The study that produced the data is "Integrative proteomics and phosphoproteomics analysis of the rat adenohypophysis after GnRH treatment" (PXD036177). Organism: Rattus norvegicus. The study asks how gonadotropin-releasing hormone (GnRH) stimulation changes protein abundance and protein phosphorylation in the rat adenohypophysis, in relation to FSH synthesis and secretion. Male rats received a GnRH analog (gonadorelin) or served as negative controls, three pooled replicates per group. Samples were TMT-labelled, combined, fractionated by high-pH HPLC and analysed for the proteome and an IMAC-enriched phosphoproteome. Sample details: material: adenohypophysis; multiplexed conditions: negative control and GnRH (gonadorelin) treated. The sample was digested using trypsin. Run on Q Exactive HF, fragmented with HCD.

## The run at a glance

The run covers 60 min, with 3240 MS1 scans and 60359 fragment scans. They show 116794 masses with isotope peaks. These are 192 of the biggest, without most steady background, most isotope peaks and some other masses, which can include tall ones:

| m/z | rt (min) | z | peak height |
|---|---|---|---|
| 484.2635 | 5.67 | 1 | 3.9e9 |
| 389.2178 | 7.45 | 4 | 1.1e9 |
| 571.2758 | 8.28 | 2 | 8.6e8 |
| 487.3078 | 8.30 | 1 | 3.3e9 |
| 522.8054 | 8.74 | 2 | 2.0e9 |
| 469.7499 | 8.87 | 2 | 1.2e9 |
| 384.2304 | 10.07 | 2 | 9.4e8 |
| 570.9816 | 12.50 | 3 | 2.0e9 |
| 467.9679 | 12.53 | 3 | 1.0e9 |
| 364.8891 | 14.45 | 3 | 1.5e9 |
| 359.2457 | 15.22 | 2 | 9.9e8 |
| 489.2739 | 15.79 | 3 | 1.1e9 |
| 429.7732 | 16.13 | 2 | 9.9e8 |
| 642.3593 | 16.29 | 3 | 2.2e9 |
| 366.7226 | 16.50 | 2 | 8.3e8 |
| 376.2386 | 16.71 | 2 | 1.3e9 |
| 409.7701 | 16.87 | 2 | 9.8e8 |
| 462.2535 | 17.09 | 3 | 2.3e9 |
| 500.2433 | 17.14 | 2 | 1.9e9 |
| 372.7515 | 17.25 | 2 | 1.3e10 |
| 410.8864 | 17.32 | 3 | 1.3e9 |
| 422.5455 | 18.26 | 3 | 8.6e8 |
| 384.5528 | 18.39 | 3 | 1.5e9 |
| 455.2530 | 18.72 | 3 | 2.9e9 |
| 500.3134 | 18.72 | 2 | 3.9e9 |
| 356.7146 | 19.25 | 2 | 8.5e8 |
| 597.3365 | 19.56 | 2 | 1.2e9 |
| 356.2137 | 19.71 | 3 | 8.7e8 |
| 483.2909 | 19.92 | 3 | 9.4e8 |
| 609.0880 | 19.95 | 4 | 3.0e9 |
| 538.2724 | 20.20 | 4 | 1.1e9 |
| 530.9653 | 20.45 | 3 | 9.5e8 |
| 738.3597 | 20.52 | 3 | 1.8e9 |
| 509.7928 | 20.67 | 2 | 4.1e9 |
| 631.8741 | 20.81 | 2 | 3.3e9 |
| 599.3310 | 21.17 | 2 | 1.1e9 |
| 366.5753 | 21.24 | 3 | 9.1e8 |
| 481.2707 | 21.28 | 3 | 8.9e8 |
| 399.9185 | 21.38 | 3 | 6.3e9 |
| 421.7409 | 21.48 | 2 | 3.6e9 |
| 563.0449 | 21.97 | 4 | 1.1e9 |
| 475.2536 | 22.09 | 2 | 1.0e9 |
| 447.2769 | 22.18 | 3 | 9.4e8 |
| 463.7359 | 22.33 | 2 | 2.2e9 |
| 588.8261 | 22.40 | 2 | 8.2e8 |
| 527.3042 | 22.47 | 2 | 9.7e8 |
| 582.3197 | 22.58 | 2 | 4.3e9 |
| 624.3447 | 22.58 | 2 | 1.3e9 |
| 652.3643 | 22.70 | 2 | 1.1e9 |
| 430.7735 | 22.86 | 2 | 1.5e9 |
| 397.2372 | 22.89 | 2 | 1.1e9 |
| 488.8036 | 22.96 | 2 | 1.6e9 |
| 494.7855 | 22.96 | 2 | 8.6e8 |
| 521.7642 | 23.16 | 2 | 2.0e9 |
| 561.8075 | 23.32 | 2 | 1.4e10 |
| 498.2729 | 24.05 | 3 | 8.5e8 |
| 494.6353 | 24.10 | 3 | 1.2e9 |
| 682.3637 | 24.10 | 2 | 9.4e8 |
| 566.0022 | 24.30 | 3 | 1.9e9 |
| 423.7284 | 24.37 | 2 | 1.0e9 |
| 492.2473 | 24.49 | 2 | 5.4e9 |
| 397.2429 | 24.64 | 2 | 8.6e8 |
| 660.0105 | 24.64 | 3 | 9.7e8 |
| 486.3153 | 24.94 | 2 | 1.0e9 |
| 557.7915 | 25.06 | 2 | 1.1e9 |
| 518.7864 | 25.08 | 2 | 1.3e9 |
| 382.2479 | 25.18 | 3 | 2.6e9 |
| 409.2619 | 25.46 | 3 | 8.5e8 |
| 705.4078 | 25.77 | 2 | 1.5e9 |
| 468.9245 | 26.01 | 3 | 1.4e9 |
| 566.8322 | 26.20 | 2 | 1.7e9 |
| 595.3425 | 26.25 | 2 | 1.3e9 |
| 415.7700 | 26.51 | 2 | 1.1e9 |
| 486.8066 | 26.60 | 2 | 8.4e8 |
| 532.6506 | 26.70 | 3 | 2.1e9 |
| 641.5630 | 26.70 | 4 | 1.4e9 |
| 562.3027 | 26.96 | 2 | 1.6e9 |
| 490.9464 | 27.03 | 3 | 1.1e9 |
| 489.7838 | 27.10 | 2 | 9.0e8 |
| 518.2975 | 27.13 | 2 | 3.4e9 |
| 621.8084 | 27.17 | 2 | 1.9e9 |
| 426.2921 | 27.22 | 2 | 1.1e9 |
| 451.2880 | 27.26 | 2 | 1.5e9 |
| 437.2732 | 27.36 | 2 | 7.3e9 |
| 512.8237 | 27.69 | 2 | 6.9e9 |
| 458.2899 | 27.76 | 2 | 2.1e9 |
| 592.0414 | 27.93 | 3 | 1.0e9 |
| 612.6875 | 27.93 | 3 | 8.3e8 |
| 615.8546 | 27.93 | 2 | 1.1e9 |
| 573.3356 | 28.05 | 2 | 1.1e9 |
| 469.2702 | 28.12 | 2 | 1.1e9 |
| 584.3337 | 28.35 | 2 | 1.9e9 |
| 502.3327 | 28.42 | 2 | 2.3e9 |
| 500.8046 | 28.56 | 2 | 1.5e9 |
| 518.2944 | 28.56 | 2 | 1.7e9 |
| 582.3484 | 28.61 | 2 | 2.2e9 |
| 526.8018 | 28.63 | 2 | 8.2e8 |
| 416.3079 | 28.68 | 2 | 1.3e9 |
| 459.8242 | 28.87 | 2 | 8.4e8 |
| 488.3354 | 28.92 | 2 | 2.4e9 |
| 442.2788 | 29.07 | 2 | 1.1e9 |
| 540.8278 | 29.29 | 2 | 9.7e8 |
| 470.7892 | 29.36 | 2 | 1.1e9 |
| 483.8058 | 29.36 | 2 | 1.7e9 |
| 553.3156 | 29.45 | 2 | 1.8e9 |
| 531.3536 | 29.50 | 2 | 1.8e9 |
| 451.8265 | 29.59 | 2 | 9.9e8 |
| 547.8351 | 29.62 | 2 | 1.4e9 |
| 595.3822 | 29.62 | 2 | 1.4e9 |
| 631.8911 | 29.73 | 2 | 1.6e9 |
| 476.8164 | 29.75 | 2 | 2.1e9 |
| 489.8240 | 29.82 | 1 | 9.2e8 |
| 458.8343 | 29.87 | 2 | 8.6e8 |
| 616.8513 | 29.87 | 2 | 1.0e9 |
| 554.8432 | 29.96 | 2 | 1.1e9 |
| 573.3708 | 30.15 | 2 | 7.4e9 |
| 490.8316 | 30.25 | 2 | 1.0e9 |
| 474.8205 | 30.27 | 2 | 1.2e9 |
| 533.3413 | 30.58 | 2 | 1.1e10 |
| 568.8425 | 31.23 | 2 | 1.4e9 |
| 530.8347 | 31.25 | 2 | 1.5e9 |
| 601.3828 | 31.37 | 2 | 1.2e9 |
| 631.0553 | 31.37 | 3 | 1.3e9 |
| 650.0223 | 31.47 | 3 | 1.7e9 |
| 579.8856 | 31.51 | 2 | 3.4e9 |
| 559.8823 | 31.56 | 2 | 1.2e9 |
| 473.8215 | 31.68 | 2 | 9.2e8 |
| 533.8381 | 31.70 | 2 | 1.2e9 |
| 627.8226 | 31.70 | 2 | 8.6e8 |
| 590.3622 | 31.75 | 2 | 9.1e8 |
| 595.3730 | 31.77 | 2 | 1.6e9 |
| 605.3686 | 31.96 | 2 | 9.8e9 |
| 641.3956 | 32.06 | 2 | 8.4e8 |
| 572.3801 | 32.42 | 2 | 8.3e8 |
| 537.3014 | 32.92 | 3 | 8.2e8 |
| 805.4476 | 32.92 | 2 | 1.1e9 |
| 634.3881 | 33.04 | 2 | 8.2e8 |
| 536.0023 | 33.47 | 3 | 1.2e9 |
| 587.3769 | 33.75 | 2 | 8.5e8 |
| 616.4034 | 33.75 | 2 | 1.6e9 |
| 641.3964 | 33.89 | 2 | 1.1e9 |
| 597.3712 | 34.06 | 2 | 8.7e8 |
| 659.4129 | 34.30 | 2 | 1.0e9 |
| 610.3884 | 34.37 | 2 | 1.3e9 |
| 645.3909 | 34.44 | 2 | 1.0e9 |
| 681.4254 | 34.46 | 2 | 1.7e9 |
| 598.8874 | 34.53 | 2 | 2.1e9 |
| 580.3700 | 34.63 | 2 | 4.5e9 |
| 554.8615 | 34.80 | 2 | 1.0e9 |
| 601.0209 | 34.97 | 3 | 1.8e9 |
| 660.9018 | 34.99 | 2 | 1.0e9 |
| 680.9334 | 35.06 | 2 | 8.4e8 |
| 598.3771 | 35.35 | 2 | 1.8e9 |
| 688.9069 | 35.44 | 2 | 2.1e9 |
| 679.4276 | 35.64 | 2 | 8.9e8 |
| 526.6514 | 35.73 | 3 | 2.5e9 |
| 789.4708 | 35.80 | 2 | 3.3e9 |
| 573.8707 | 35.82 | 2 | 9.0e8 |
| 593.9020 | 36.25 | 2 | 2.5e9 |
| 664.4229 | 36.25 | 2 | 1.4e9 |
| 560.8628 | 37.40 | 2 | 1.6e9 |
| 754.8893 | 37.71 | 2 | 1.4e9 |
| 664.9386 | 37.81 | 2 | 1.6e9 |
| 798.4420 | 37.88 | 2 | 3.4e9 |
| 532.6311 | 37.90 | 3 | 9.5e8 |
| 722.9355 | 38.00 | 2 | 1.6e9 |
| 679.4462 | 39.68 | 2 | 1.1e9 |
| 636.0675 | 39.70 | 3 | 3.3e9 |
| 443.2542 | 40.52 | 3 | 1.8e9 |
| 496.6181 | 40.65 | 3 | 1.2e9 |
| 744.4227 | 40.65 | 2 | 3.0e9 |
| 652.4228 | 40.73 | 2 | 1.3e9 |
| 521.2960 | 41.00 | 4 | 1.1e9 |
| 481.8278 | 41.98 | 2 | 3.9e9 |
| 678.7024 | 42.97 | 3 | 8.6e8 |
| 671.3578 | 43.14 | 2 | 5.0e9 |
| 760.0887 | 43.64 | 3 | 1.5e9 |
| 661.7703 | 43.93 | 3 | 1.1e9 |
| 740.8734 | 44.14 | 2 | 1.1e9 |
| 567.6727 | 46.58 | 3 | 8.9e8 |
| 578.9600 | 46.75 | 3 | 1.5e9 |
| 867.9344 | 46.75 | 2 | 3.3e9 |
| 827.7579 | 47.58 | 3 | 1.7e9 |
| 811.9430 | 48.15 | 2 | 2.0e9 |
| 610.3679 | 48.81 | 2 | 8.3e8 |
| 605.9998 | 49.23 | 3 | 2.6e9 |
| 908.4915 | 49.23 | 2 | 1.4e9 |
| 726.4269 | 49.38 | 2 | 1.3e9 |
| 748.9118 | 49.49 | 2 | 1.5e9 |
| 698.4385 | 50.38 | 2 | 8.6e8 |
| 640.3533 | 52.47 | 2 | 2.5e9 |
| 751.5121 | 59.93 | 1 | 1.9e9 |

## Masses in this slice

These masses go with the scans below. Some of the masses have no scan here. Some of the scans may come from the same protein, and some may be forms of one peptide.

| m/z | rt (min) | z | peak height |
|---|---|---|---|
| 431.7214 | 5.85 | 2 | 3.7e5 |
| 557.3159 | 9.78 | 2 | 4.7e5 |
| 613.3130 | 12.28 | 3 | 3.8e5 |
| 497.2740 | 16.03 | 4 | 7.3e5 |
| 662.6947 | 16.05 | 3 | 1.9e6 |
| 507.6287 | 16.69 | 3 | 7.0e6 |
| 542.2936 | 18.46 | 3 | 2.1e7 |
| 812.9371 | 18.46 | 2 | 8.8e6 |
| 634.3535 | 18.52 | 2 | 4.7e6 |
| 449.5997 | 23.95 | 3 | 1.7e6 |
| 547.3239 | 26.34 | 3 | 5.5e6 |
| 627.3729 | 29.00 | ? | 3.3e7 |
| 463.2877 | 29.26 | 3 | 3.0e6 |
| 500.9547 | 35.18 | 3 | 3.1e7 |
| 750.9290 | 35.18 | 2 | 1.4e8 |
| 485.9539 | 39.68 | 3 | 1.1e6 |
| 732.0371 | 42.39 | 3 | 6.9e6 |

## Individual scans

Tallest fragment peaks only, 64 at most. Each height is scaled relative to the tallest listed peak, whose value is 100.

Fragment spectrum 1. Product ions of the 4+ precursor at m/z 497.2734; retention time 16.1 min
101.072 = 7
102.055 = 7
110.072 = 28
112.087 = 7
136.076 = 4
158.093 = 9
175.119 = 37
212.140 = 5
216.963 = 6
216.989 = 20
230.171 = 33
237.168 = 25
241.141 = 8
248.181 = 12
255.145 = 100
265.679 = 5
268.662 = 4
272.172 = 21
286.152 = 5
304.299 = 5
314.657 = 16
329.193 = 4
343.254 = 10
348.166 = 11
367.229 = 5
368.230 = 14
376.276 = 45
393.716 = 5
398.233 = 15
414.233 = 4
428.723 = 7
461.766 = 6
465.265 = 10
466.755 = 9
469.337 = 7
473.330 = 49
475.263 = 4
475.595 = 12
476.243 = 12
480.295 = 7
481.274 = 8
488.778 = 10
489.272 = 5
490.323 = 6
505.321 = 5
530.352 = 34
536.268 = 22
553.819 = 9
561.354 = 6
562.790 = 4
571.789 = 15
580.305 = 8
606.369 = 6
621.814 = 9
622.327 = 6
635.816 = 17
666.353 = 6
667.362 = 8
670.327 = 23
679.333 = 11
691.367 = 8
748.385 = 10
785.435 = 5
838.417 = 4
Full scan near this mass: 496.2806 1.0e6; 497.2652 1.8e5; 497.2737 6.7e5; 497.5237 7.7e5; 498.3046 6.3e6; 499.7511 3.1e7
Candidate sequences:
1. (+229.16)-RPSQEEDAQSVGPK(+229.16)	99%
From: Cryptochrome-1 (Cry1, Q32Q86)
Annotation:
mz,ion
376.276,y1
473.330,y2
237.168,y2²⁺
530.352,y3
265.679,y3²⁺
414.233,b5²⁺
536.268,b7²⁺
571.789,b8²⁺
635.816,b9²⁺
679.333,b10²⁺
670.327,b10-H2O²⁺
101.072,Q immonium
102.055,E immonium
112.087,R-NH3 immonium
230.171,whole tag

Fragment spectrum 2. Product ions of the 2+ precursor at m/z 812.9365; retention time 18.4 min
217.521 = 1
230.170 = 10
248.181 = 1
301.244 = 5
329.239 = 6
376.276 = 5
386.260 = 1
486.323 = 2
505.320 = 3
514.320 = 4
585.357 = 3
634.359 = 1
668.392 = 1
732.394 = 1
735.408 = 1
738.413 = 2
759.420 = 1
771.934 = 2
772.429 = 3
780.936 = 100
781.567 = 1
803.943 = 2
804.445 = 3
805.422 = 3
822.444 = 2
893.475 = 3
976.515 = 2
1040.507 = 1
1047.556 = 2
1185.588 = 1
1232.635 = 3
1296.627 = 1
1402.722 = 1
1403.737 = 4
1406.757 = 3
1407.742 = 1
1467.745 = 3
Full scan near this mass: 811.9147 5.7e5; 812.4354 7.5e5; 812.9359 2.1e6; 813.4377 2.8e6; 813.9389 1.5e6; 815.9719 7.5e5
Candidate sequences:
1. (+229.16)-VGQAM(+15.99)ASTEEK(+229.16)	99%
From: Dolichyl-diphosphooligosaccharide--protein glycosyltransferase subunit STT3A (Stt3a, A0A8I6AND0)
Annotation:
mz,ion
376.276,y1
505.320,y2
634.359,y3
735.408,y4
822.444,y5
893.475,y6
1040.507,y7
1296.627,y10
329.239,b1
386.260,b2
514.320,b3
585.357,b4
732.394,b5
805.422,y5-NH3
976.515,y7-CH4SO
1047.556,y8-CH4SO
1232.635,y10-CH4SO
668.392,b5-CH4SO
1185.588,b10-CH4SO
301.244,a1
486.323,a3
780.936,parent-CH4SO²⁺
230.170,whole tag

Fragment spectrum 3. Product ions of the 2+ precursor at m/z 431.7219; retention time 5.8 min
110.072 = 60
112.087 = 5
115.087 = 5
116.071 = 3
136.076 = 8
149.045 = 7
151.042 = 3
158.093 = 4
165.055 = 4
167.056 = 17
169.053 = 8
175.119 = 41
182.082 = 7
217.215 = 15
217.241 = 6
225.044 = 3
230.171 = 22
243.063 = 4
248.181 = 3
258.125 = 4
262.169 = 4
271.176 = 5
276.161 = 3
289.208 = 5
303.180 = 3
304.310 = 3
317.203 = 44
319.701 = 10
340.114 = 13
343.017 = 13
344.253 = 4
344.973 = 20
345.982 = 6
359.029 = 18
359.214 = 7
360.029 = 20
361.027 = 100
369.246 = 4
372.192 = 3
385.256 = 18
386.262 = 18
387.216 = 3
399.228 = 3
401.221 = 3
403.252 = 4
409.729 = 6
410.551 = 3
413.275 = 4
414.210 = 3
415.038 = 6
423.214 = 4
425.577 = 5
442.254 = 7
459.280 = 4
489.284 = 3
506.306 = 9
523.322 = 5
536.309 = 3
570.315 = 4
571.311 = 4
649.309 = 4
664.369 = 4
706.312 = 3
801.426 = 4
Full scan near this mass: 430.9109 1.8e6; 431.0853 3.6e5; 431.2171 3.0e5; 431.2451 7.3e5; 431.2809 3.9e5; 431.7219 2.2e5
Candidate sequences: no peptide assigned

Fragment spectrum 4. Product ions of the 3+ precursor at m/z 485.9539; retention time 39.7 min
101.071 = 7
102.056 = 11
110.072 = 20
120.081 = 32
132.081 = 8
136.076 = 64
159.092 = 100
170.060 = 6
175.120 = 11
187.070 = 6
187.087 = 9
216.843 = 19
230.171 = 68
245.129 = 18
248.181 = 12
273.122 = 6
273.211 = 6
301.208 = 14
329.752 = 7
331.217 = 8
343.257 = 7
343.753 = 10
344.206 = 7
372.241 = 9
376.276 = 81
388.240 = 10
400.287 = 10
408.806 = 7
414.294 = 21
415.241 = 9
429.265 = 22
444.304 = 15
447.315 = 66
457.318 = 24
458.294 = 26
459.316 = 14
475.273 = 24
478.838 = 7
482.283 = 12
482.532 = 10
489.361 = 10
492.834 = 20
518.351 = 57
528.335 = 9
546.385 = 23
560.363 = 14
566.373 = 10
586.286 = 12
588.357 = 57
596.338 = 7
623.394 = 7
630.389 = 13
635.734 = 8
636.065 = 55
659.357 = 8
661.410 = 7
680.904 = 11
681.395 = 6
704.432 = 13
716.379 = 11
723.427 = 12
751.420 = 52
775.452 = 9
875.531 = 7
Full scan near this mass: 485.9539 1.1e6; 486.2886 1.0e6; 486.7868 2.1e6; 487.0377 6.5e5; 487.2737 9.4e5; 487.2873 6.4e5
Candidate sequences:
1. (+229.16)-TGSIYWAAK(+229.16) as its M+1 isotope	99%
From: Dolichyl-diphosphooligosaccharide--protein glycosyltransferase subunit STT3A (Stt3a, A0A8I6AND0)
Annotation:
mz,ion
376.276,y1
447.315,y2
518.351,y3
704.432,y4
331.217,b1
388.240,b2
475.273,b3
588.357,b4
751.420,b5
344.206,y4-NH3²⁺
482.283,y6-NH3²⁺
560.363,a4
723.427,a5
136.076,Y immonium
159.092,W immonium
230.171,whole tag

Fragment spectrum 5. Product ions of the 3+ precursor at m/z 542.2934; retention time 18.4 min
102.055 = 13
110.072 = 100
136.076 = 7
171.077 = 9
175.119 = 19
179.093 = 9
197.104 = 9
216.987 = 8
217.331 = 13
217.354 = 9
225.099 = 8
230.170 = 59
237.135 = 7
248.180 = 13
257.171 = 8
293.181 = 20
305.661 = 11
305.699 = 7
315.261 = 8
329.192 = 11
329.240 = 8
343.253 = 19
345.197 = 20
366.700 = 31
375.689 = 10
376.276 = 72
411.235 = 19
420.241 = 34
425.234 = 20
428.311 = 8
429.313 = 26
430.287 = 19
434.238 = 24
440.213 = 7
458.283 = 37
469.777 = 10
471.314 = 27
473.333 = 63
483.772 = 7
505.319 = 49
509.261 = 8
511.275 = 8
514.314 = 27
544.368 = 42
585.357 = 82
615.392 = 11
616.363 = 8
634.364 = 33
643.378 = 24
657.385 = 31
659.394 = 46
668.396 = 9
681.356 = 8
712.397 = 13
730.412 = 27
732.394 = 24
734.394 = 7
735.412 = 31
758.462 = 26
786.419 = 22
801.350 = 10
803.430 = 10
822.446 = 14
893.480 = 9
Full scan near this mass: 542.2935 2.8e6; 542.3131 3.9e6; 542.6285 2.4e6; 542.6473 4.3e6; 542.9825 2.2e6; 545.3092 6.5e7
The same neutral mass as scan 2, at another charge and at about the same time. The peaks in common include scan 2's b4, b5, y1, y2, y3, y4, y5 and y6.
Candidate sequences:
1. (+229.16)-VGQAM(+15.99)ASTEEK(+229.16)	99%
From: Dolichyl-diphosphooligosaccharide--protein glycosyltransferase subunit STT3A (Stt3a, A0A8I6AND0)
Annotation:
mz,ion
376.276,y1
505.319,y2
634.364,y3
735.412,y4
822.446,y5
893.480,y6
329.240,b1
514.314,b3
585.357,b4
732.394,b5
803.430,b6
668.396,b5-CH4SO
102.055,E immonium
230.170,whole tag
Likely also present: (+229.16)-IYHSHVDAPK(+229.16) (3+, m/z 542.31): y2 473.333, y3 544.368, b3 643.378, y4 659.394, b4 730.412, y5 758.462

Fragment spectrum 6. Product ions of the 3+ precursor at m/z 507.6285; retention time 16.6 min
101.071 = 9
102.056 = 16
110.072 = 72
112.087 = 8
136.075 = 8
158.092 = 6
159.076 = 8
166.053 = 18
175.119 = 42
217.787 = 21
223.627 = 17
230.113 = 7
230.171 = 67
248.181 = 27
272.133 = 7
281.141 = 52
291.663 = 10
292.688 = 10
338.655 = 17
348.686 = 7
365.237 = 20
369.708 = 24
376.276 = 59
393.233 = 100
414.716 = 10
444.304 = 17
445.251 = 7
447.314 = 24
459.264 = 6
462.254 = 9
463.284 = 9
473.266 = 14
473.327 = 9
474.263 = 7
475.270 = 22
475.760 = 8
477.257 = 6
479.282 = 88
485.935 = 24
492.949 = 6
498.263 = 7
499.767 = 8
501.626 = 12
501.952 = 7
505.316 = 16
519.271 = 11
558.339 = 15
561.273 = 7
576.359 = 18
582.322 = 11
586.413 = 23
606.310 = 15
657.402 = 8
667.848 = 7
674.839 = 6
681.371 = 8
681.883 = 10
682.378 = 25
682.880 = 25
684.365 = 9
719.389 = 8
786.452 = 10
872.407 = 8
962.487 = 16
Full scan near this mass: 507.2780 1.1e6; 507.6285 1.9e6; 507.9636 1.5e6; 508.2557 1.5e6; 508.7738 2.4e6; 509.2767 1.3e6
Candidate sequences:
1. (+229.16)-RLETSEAEK(+229.16)	40%
2. none of these	60%
From: Ankycorbin (Rai14, Q5U312), if the peptide is right
Annotation:
mz,ion
376.276,y1
505.316,y2
576.359,y3
473.266,b6²⁺
558.339,y3-H2O
501.626,parent-H2O³⁺
501.952,parent-NH3³⁺
102.056,E immonium
112.087,R-NH3 immonium
230.171,whole tag

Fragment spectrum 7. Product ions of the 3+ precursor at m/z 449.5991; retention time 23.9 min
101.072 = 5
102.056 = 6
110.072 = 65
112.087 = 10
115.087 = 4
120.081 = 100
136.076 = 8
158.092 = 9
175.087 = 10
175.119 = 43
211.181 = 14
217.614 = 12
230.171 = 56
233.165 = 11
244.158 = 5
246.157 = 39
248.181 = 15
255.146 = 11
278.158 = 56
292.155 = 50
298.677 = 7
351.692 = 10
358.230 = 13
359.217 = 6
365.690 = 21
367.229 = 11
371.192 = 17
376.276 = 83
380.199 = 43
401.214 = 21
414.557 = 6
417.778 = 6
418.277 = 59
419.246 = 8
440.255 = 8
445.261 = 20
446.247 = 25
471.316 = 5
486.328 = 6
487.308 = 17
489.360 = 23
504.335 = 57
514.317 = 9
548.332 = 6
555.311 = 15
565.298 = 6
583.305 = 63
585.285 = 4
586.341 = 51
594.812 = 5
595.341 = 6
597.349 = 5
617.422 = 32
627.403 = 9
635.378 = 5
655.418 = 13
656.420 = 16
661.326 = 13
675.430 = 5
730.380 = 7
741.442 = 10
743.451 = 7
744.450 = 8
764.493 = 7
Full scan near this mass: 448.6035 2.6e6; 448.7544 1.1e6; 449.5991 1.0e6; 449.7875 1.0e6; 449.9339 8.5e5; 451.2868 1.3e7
Candidate sequences:
1. (+229.16)-ESHFLQK(+229.16)	99%
From: KH and NYN domain containing (Khnyn, A0ABK0LZS8)
Annotation:
mz,ion
376.276,y1
504.335,y2
617.422,y3
764.493,y4
359.217,b1
446.247,b2
583.305,b3
292.155,b3²⁺
730.380,b4
365.690,b4²⁺
486.328,y2-H2O
487.308,y2-NH3
244.158,y2-NH3²⁺
565.298,b3-H2O
555.311,a3
101.072,Q immonium
102.056,E immonium
110.072,H immonium
120.081,F immonium
230.171,whole tag

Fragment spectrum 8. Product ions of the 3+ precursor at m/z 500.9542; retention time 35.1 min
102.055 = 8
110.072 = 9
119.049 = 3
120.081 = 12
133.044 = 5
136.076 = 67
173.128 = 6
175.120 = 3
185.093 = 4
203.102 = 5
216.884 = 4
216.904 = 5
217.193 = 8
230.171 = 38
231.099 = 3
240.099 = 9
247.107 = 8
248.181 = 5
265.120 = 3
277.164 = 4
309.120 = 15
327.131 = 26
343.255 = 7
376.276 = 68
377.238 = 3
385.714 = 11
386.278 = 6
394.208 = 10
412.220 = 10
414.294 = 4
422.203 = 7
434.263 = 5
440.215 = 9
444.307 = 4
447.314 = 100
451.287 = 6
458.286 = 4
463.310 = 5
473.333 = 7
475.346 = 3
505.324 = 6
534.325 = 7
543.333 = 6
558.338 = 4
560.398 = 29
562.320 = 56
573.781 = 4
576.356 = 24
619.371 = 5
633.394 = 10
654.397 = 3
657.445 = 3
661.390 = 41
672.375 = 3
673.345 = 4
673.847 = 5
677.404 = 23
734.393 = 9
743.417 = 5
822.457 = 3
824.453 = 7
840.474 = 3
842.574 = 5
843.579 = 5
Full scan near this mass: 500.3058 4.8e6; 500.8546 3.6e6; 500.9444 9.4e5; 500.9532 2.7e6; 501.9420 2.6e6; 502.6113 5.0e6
Candidate sequences:
1. (+229.16)-FGQVYTEAK(+229.16)	99%
From: Dolichyl-diphosphooligosaccharide--protein glycosyltransferase subunit STT3A (Stt3a, A0A8I6AND0)
Annotation:
mz,ion
376.276,y1
447.314,y2
576.356,y3
677.404,y4
840.474,y5
377.238,b1
434.263,b2
562.320,b3
661.390,b4
824.453,b5
822.457,y5-H2O
412.220,y5-NH3²⁺
534.325,a3
633.394,a4
203.102,int(TE-CO)
231.099,int(TE)
247.107,int(YT-H2O)
265.120,int(YT)
102.055,E immonium
120.081,F immonium
136.076,Y immonium
230.171,whole tag

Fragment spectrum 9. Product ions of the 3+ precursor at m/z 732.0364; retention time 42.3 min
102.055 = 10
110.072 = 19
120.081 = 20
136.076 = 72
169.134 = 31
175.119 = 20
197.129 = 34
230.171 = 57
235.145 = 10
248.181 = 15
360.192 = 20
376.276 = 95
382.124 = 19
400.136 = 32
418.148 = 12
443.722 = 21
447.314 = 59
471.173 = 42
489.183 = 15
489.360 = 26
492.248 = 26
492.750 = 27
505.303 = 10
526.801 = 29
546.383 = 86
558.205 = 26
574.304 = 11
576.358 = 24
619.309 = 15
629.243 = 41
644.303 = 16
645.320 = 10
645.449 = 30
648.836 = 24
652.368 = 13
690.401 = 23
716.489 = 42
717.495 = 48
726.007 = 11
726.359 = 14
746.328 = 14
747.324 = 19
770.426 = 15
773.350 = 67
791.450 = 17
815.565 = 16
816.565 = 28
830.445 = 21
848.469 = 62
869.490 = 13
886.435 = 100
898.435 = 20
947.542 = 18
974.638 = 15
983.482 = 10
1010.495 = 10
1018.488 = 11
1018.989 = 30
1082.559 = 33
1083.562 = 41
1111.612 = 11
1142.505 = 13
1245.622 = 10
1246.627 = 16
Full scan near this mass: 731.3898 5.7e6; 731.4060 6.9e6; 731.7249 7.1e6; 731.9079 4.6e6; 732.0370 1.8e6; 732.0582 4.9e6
Candidate sequences:
1. (+229.16)-GAFFMDEDEEVYK(+229.16)R	90%
From: Microfibrillar-associated protein 1A (Mfap1a, D4ACM9)
Annotation:
mz,ion
175.119,y1
526.801,y6²⁺
648.836,y8²⁺
505.303,b3
652.368,b4
898.435,b6
1142.505,b8
1010.495,b13²⁺
726.359,parent-NH3³⁺
102.055,E immonium
120.081,F immonium
136.076,Y immonium
230.171,whole tag
Likely also present: (+229.16)-DSPDELPVYVGTNEAK(+229.16) (3+, m/z 731.39): y1 376.276, y2 447.314, y3 576.358, y4 690.401, b5 773.350, y5 791.450, y6 848.469, b6 886.435, y7 947.542, b8 1082.559, b9 1245.622

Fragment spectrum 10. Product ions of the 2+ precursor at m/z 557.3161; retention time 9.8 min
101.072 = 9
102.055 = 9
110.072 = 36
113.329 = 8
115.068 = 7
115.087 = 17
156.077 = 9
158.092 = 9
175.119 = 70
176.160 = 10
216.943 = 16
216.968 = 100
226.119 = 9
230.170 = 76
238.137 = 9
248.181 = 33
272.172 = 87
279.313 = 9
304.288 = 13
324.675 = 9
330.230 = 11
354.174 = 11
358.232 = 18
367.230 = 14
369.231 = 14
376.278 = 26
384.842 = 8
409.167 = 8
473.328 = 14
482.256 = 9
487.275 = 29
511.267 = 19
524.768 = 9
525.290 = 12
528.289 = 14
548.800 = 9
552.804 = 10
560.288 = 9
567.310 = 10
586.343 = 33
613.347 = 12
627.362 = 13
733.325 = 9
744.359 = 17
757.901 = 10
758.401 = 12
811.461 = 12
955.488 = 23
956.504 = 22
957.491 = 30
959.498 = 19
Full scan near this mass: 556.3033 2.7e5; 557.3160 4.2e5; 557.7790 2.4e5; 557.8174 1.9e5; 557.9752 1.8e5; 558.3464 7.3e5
Candidate sequences:
1. (+229.16)-QEVPQQR	95%
From: KH and NYN domain containing (Khnyn, A0ABK0LZS8)
Annotation:
mz,ion
175.119,y1
528.289,y4
627.362,y5
358.232,b1
487.275,b2
586.343,b3
811.461,b5
158.092,y1-NH3
511.267,y4-NH3
548.800,parent-NH3²⁺
101.072,Q immonium
102.055,E immonium
230.170,whole tag

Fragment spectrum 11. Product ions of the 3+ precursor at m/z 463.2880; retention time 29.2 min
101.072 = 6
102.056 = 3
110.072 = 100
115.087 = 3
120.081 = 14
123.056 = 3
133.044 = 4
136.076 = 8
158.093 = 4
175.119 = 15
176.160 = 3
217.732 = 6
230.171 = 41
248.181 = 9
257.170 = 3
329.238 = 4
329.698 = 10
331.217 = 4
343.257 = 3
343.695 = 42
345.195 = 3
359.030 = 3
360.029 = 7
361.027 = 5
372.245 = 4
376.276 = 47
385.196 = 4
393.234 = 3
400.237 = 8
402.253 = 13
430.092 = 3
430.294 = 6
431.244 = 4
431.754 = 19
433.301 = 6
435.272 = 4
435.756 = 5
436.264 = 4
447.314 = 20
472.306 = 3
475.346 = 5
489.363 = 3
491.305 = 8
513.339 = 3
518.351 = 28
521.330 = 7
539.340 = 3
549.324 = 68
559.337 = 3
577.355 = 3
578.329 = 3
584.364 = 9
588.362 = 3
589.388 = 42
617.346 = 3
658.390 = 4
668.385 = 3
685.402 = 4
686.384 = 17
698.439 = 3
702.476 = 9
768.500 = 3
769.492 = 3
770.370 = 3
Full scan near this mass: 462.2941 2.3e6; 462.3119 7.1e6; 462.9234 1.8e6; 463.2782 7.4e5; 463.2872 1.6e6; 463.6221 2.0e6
Candidate sequences:
1. (+229.16)-TAFHLAAAK(+229.16)	99%
From: Ankycorbin (Rai14, Q5U312)
Annotation:
mz,ion
376.276,y1
447.314,y2
518.351,y3
589.388,y4
702.476,y5
331.217,b1
402.253,b2
549.324,b3
686.384,b4
343.695,b4²⁺
400.237,b5²⁺
435.756,b6²⁺
521.330,a3
658.390,a4
110.072,H immonium
120.081,F immonium
230.171,whole tag

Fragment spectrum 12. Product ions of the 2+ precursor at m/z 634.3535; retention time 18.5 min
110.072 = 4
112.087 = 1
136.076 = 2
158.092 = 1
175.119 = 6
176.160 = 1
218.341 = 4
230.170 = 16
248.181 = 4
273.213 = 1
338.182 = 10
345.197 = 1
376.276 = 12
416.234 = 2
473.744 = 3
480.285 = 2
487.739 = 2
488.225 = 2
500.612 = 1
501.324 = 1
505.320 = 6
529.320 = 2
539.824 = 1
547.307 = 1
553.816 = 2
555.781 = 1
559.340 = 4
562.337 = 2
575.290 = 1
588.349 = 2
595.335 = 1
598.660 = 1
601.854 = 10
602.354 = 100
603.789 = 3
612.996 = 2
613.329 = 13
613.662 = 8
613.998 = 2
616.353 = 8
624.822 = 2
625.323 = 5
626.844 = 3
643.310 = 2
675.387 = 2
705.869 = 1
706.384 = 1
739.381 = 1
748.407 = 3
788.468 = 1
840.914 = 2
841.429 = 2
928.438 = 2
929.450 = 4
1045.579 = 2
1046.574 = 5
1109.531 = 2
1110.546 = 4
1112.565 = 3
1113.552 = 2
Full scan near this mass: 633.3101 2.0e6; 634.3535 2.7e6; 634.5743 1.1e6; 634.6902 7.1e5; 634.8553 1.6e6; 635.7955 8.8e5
Candidate sequences:
1. (+229.16)-GEISM(+15.99)EK(+229.16)	90%
From: Microfibrillar-associated protein 1A (Mfap1a, D4ACM9)
Annotation:
mz,ion
376.276,y1
505.320,y2
739.381,y4
416.234,b2
529.320,b3
616.353,b4
675.387,y4-CH4SO
788.468,y5-CH4SO
501.324,a3
602.354,parent-CH4SO²⁺
230.170,whole tag

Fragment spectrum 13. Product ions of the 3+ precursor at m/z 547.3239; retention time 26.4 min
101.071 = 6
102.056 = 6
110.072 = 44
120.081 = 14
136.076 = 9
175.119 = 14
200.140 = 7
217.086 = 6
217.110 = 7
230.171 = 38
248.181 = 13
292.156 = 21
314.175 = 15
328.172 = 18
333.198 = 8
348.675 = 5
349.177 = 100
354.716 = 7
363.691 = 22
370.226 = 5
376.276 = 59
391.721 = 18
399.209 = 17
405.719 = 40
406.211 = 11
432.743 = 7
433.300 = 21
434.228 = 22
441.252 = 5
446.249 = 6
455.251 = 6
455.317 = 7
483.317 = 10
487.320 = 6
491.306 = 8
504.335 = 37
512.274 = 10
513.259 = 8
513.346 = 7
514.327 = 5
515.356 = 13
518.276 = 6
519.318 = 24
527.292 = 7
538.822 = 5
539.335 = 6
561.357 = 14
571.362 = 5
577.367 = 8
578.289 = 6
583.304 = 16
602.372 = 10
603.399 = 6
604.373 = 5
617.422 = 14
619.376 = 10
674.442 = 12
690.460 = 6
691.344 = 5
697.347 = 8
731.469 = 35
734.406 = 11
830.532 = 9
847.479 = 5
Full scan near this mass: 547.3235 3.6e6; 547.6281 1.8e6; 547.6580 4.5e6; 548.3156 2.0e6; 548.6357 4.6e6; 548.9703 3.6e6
Candidate sequences:
1. (+229.16)-SEHNLVNIQK(+229.16)	99%
From: SAGA-associated factor 29 (Sgf29, P0C606)
Annotation:
mz,ion
376.276,y1
504.335,y2
617.422,y3
731.469,y4
830.532,y5
446.249,b2
583.304,b3
292.156,b3²⁺
697.347,b4
349.177,b4²⁺
405.719,b5²⁺
455.251,b6²⁺
512.274,b7²⁺
101.071,Q immonium
102.056,E immonium
110.072,H immonium
230.171,whole tag

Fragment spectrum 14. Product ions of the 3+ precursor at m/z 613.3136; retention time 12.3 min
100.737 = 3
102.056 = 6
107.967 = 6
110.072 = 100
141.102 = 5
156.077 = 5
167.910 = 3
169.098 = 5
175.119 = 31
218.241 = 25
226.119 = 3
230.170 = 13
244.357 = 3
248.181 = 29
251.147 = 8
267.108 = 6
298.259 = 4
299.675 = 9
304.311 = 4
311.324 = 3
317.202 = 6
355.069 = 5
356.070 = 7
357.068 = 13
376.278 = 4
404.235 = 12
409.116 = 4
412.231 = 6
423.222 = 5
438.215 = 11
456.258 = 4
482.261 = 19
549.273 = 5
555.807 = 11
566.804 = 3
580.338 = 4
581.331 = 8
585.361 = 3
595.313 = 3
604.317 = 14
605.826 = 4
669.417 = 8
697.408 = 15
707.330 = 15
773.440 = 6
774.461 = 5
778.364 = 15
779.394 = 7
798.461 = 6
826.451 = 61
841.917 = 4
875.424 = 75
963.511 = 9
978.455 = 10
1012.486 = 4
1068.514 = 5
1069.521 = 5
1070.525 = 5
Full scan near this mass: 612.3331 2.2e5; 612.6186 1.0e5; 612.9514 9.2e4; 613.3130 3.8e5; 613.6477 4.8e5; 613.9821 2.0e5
Candidate sequences:
1. (+229.16)-SSPPVEHPAGTSTADR	99%
From: Ankycorbin (Rai14, Q5U312)
Annotation:
mz,ion
175.119,y1
707.330,y7
778.364,y8
875.424,y9
438.215,y9²⁺
1012.486,y10
317.202,b1
404.235,b2
697.408,b5
826.451,b6
963.511,b7
482.261,b7²⁺
669.417,a5
798.461,a6
141.102,int(PA-CO)
169.098,int(PA)
226.119,int(PAG)
267.108,int(EH)
423.222,int(PPVE)
102.056,E immonium
110.072,H immonium
230.170,whole tag

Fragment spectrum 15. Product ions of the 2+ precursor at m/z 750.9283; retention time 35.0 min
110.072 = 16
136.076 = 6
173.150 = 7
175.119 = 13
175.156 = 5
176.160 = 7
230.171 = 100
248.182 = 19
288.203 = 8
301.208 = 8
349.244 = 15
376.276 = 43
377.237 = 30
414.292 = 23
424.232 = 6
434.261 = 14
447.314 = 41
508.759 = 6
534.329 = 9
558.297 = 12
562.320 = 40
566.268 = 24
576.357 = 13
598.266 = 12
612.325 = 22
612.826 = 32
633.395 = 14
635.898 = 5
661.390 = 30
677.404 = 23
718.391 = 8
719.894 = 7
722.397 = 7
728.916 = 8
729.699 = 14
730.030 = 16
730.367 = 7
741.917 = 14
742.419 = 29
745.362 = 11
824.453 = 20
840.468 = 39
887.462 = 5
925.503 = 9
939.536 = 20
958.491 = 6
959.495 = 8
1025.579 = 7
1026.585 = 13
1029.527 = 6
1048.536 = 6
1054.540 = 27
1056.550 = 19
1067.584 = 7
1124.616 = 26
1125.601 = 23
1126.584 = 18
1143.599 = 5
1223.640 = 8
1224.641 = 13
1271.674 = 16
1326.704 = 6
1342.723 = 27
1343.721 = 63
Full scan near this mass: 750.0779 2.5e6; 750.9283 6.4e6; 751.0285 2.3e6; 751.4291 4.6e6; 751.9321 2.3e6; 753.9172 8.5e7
Same neutral mass as scan 8, at another charge and at about the same time. Shared peaks include scan 8's b3, b4, b5, y1, y2, y3, y4 and y5.
Candidate sequences:
1. (+229.16)-FGQVYTEAK(+229.16)	99%
From: Dolichyl-diphosphooligosaccharide--protein glycosyltransferase subunit STT3A (Stt3a, A0A8I6AND0)
Annotation:
mz,ion
376.276,y1
447.314,y2
576.357,y3
677.404,y4
840.468,y5
939.536,y6
1124.616,y8
377.237,b1
434.261,b2
562.320,b3
661.390,b4
824.453,b5
925.503,b6
1054.540,b7
349.244,a1
534.329,a3
633.395,a4
741.917,parent-H2O²⁺
742.419,parent-NH3²⁺
136.076,Y immonium
230.171,whole tag

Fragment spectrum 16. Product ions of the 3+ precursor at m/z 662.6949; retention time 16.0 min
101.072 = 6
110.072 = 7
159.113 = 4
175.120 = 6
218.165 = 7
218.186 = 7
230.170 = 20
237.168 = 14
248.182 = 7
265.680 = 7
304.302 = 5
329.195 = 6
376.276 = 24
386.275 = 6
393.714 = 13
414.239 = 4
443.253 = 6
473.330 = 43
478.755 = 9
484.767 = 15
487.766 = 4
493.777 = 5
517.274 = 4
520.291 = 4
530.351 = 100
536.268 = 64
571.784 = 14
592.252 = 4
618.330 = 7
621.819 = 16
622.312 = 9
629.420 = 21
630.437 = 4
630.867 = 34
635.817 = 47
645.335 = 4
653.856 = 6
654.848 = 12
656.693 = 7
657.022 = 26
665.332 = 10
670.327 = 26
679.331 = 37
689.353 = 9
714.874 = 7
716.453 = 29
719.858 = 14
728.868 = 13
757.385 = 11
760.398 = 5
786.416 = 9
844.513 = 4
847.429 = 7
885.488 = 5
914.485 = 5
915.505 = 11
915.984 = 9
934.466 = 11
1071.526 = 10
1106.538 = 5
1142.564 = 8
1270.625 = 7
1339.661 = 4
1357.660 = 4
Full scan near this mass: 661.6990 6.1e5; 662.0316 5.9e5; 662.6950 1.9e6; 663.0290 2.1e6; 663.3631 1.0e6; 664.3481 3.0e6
The same neutral mass as scan 1, in a different charge state and at about the same time. The peaks in common include that scan's b8²⁺, b9²⁺, b10²⁺, y1, y2, y2²⁺, y3 and y3²⁺.
Candidate sequences:
1. (+229.16)-RPSQEEDAQSVGPK(+229.16)	99%
From: Cryptochrome-1 (Cry1, Q32Q86)
Annotation:
mz,ion
376.276,y1
473.330,y2
237.168,y2²⁺
530.351,y3
265.680,y3²⁺
629.420,y4
716.453,y5
844.513,y6
386.275,b1
478.755,b6²⁺
1071.526,b7
536.268,b7²⁺
1142.564,b8
571.784,b8²⁺
1270.625,b9
635.817,b9²⁺
1357.660,b10
679.331,b10²⁺
728.868,b11²⁺
757.385,b12²⁺
670.327,b10-H2O²⁺
719.858,b11-H2O²⁺
656.693,parent-H2O³⁺
657.022,parent-NH3³⁺
101.072,Q immonium
230.170,whole tag

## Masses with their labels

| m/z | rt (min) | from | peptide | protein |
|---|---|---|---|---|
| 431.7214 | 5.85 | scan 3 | unlabelled | - |
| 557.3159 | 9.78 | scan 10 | (+229.16)-QEVPQQR | Khnyn |
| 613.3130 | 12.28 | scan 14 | (+229.16)-SSPPVEHPAGTSTADR | Rai14 |
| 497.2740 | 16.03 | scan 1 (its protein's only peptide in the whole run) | (+229.16)-RPSQEEDAQSVGPK(+229.16) | Cry1 (rests on one peptide) |
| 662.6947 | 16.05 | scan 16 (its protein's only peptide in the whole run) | (+229.16)-RPSQEEDAQSVGPK(+229.16) | Cry1 (rests on one peptide) |
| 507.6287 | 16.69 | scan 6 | (+229.16)-RLETSEAEK(+229.16) (only a guess) | Rai14, if the peptide is right |
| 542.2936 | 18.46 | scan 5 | (+229.16)-VGQAM(+15.99)ASTEEK(+229.16) | Stt3a |
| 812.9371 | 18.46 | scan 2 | (+229.16)-VGQAM(+15.99)ASTEEK(+229.16) | Stt3a |
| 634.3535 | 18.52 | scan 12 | (+229.16)-GEISM(+15.99)EK(+229.16) | Mfap1a |
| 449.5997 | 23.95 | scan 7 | (+229.16)-ESHFLQK(+229.16) | Khnyn |
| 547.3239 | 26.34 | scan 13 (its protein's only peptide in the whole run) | (+229.16)-SEHNLVNIQK(+229.16) | Sgf29 (rests on one peptide) |
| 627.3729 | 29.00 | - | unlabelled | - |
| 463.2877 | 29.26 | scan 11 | (+229.16)-TAFHLAAAK(+229.16) | Rai14 |
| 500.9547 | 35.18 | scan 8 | (+229.16)-FGQVYTEAK(+229.16) | Stt3a |
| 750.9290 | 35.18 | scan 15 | (+229.16)-FGQVYTEAK(+229.16) | Stt3a |
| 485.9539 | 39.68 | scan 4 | (+229.16)-TGSIYWAAK(+229.16) as its M+1 isotope | Stt3a |
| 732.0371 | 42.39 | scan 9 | (+229.16)-GAFFMDEDEEVYK(+229.16)R | Mfap1a |

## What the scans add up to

- Scans 2, 4, 5, 8 and 15: 3 peptides of Dolichyl-diphosphooligosaccharide--protein glycosyltransferase subunit STT3A (Stt3a, A0A8I6AND0). These scans cover residues 237-245, 603-613 and 695-703 of its 753 residues.
- Scans 7 and 10: 2 peptides of KH and NYN domain containing (Khnyn, A0ABK0LZS8). These scans cover residues 353-359 and 542-548 of its 726 residues.
- Scans 9 and 12: 2 peptides of Microfibrillar-associated protein 1A (Mfap1a, D4ACM9). These scans cover residues 47-53 and 365-378 of its 459 residues.
- Scans 11 and 14: 2 peptides of Ankycorbin (Rai14, Q5U312). These scans cover residues 55-63 and 411-426 of its 978 residues. Scan 6 may belong here too.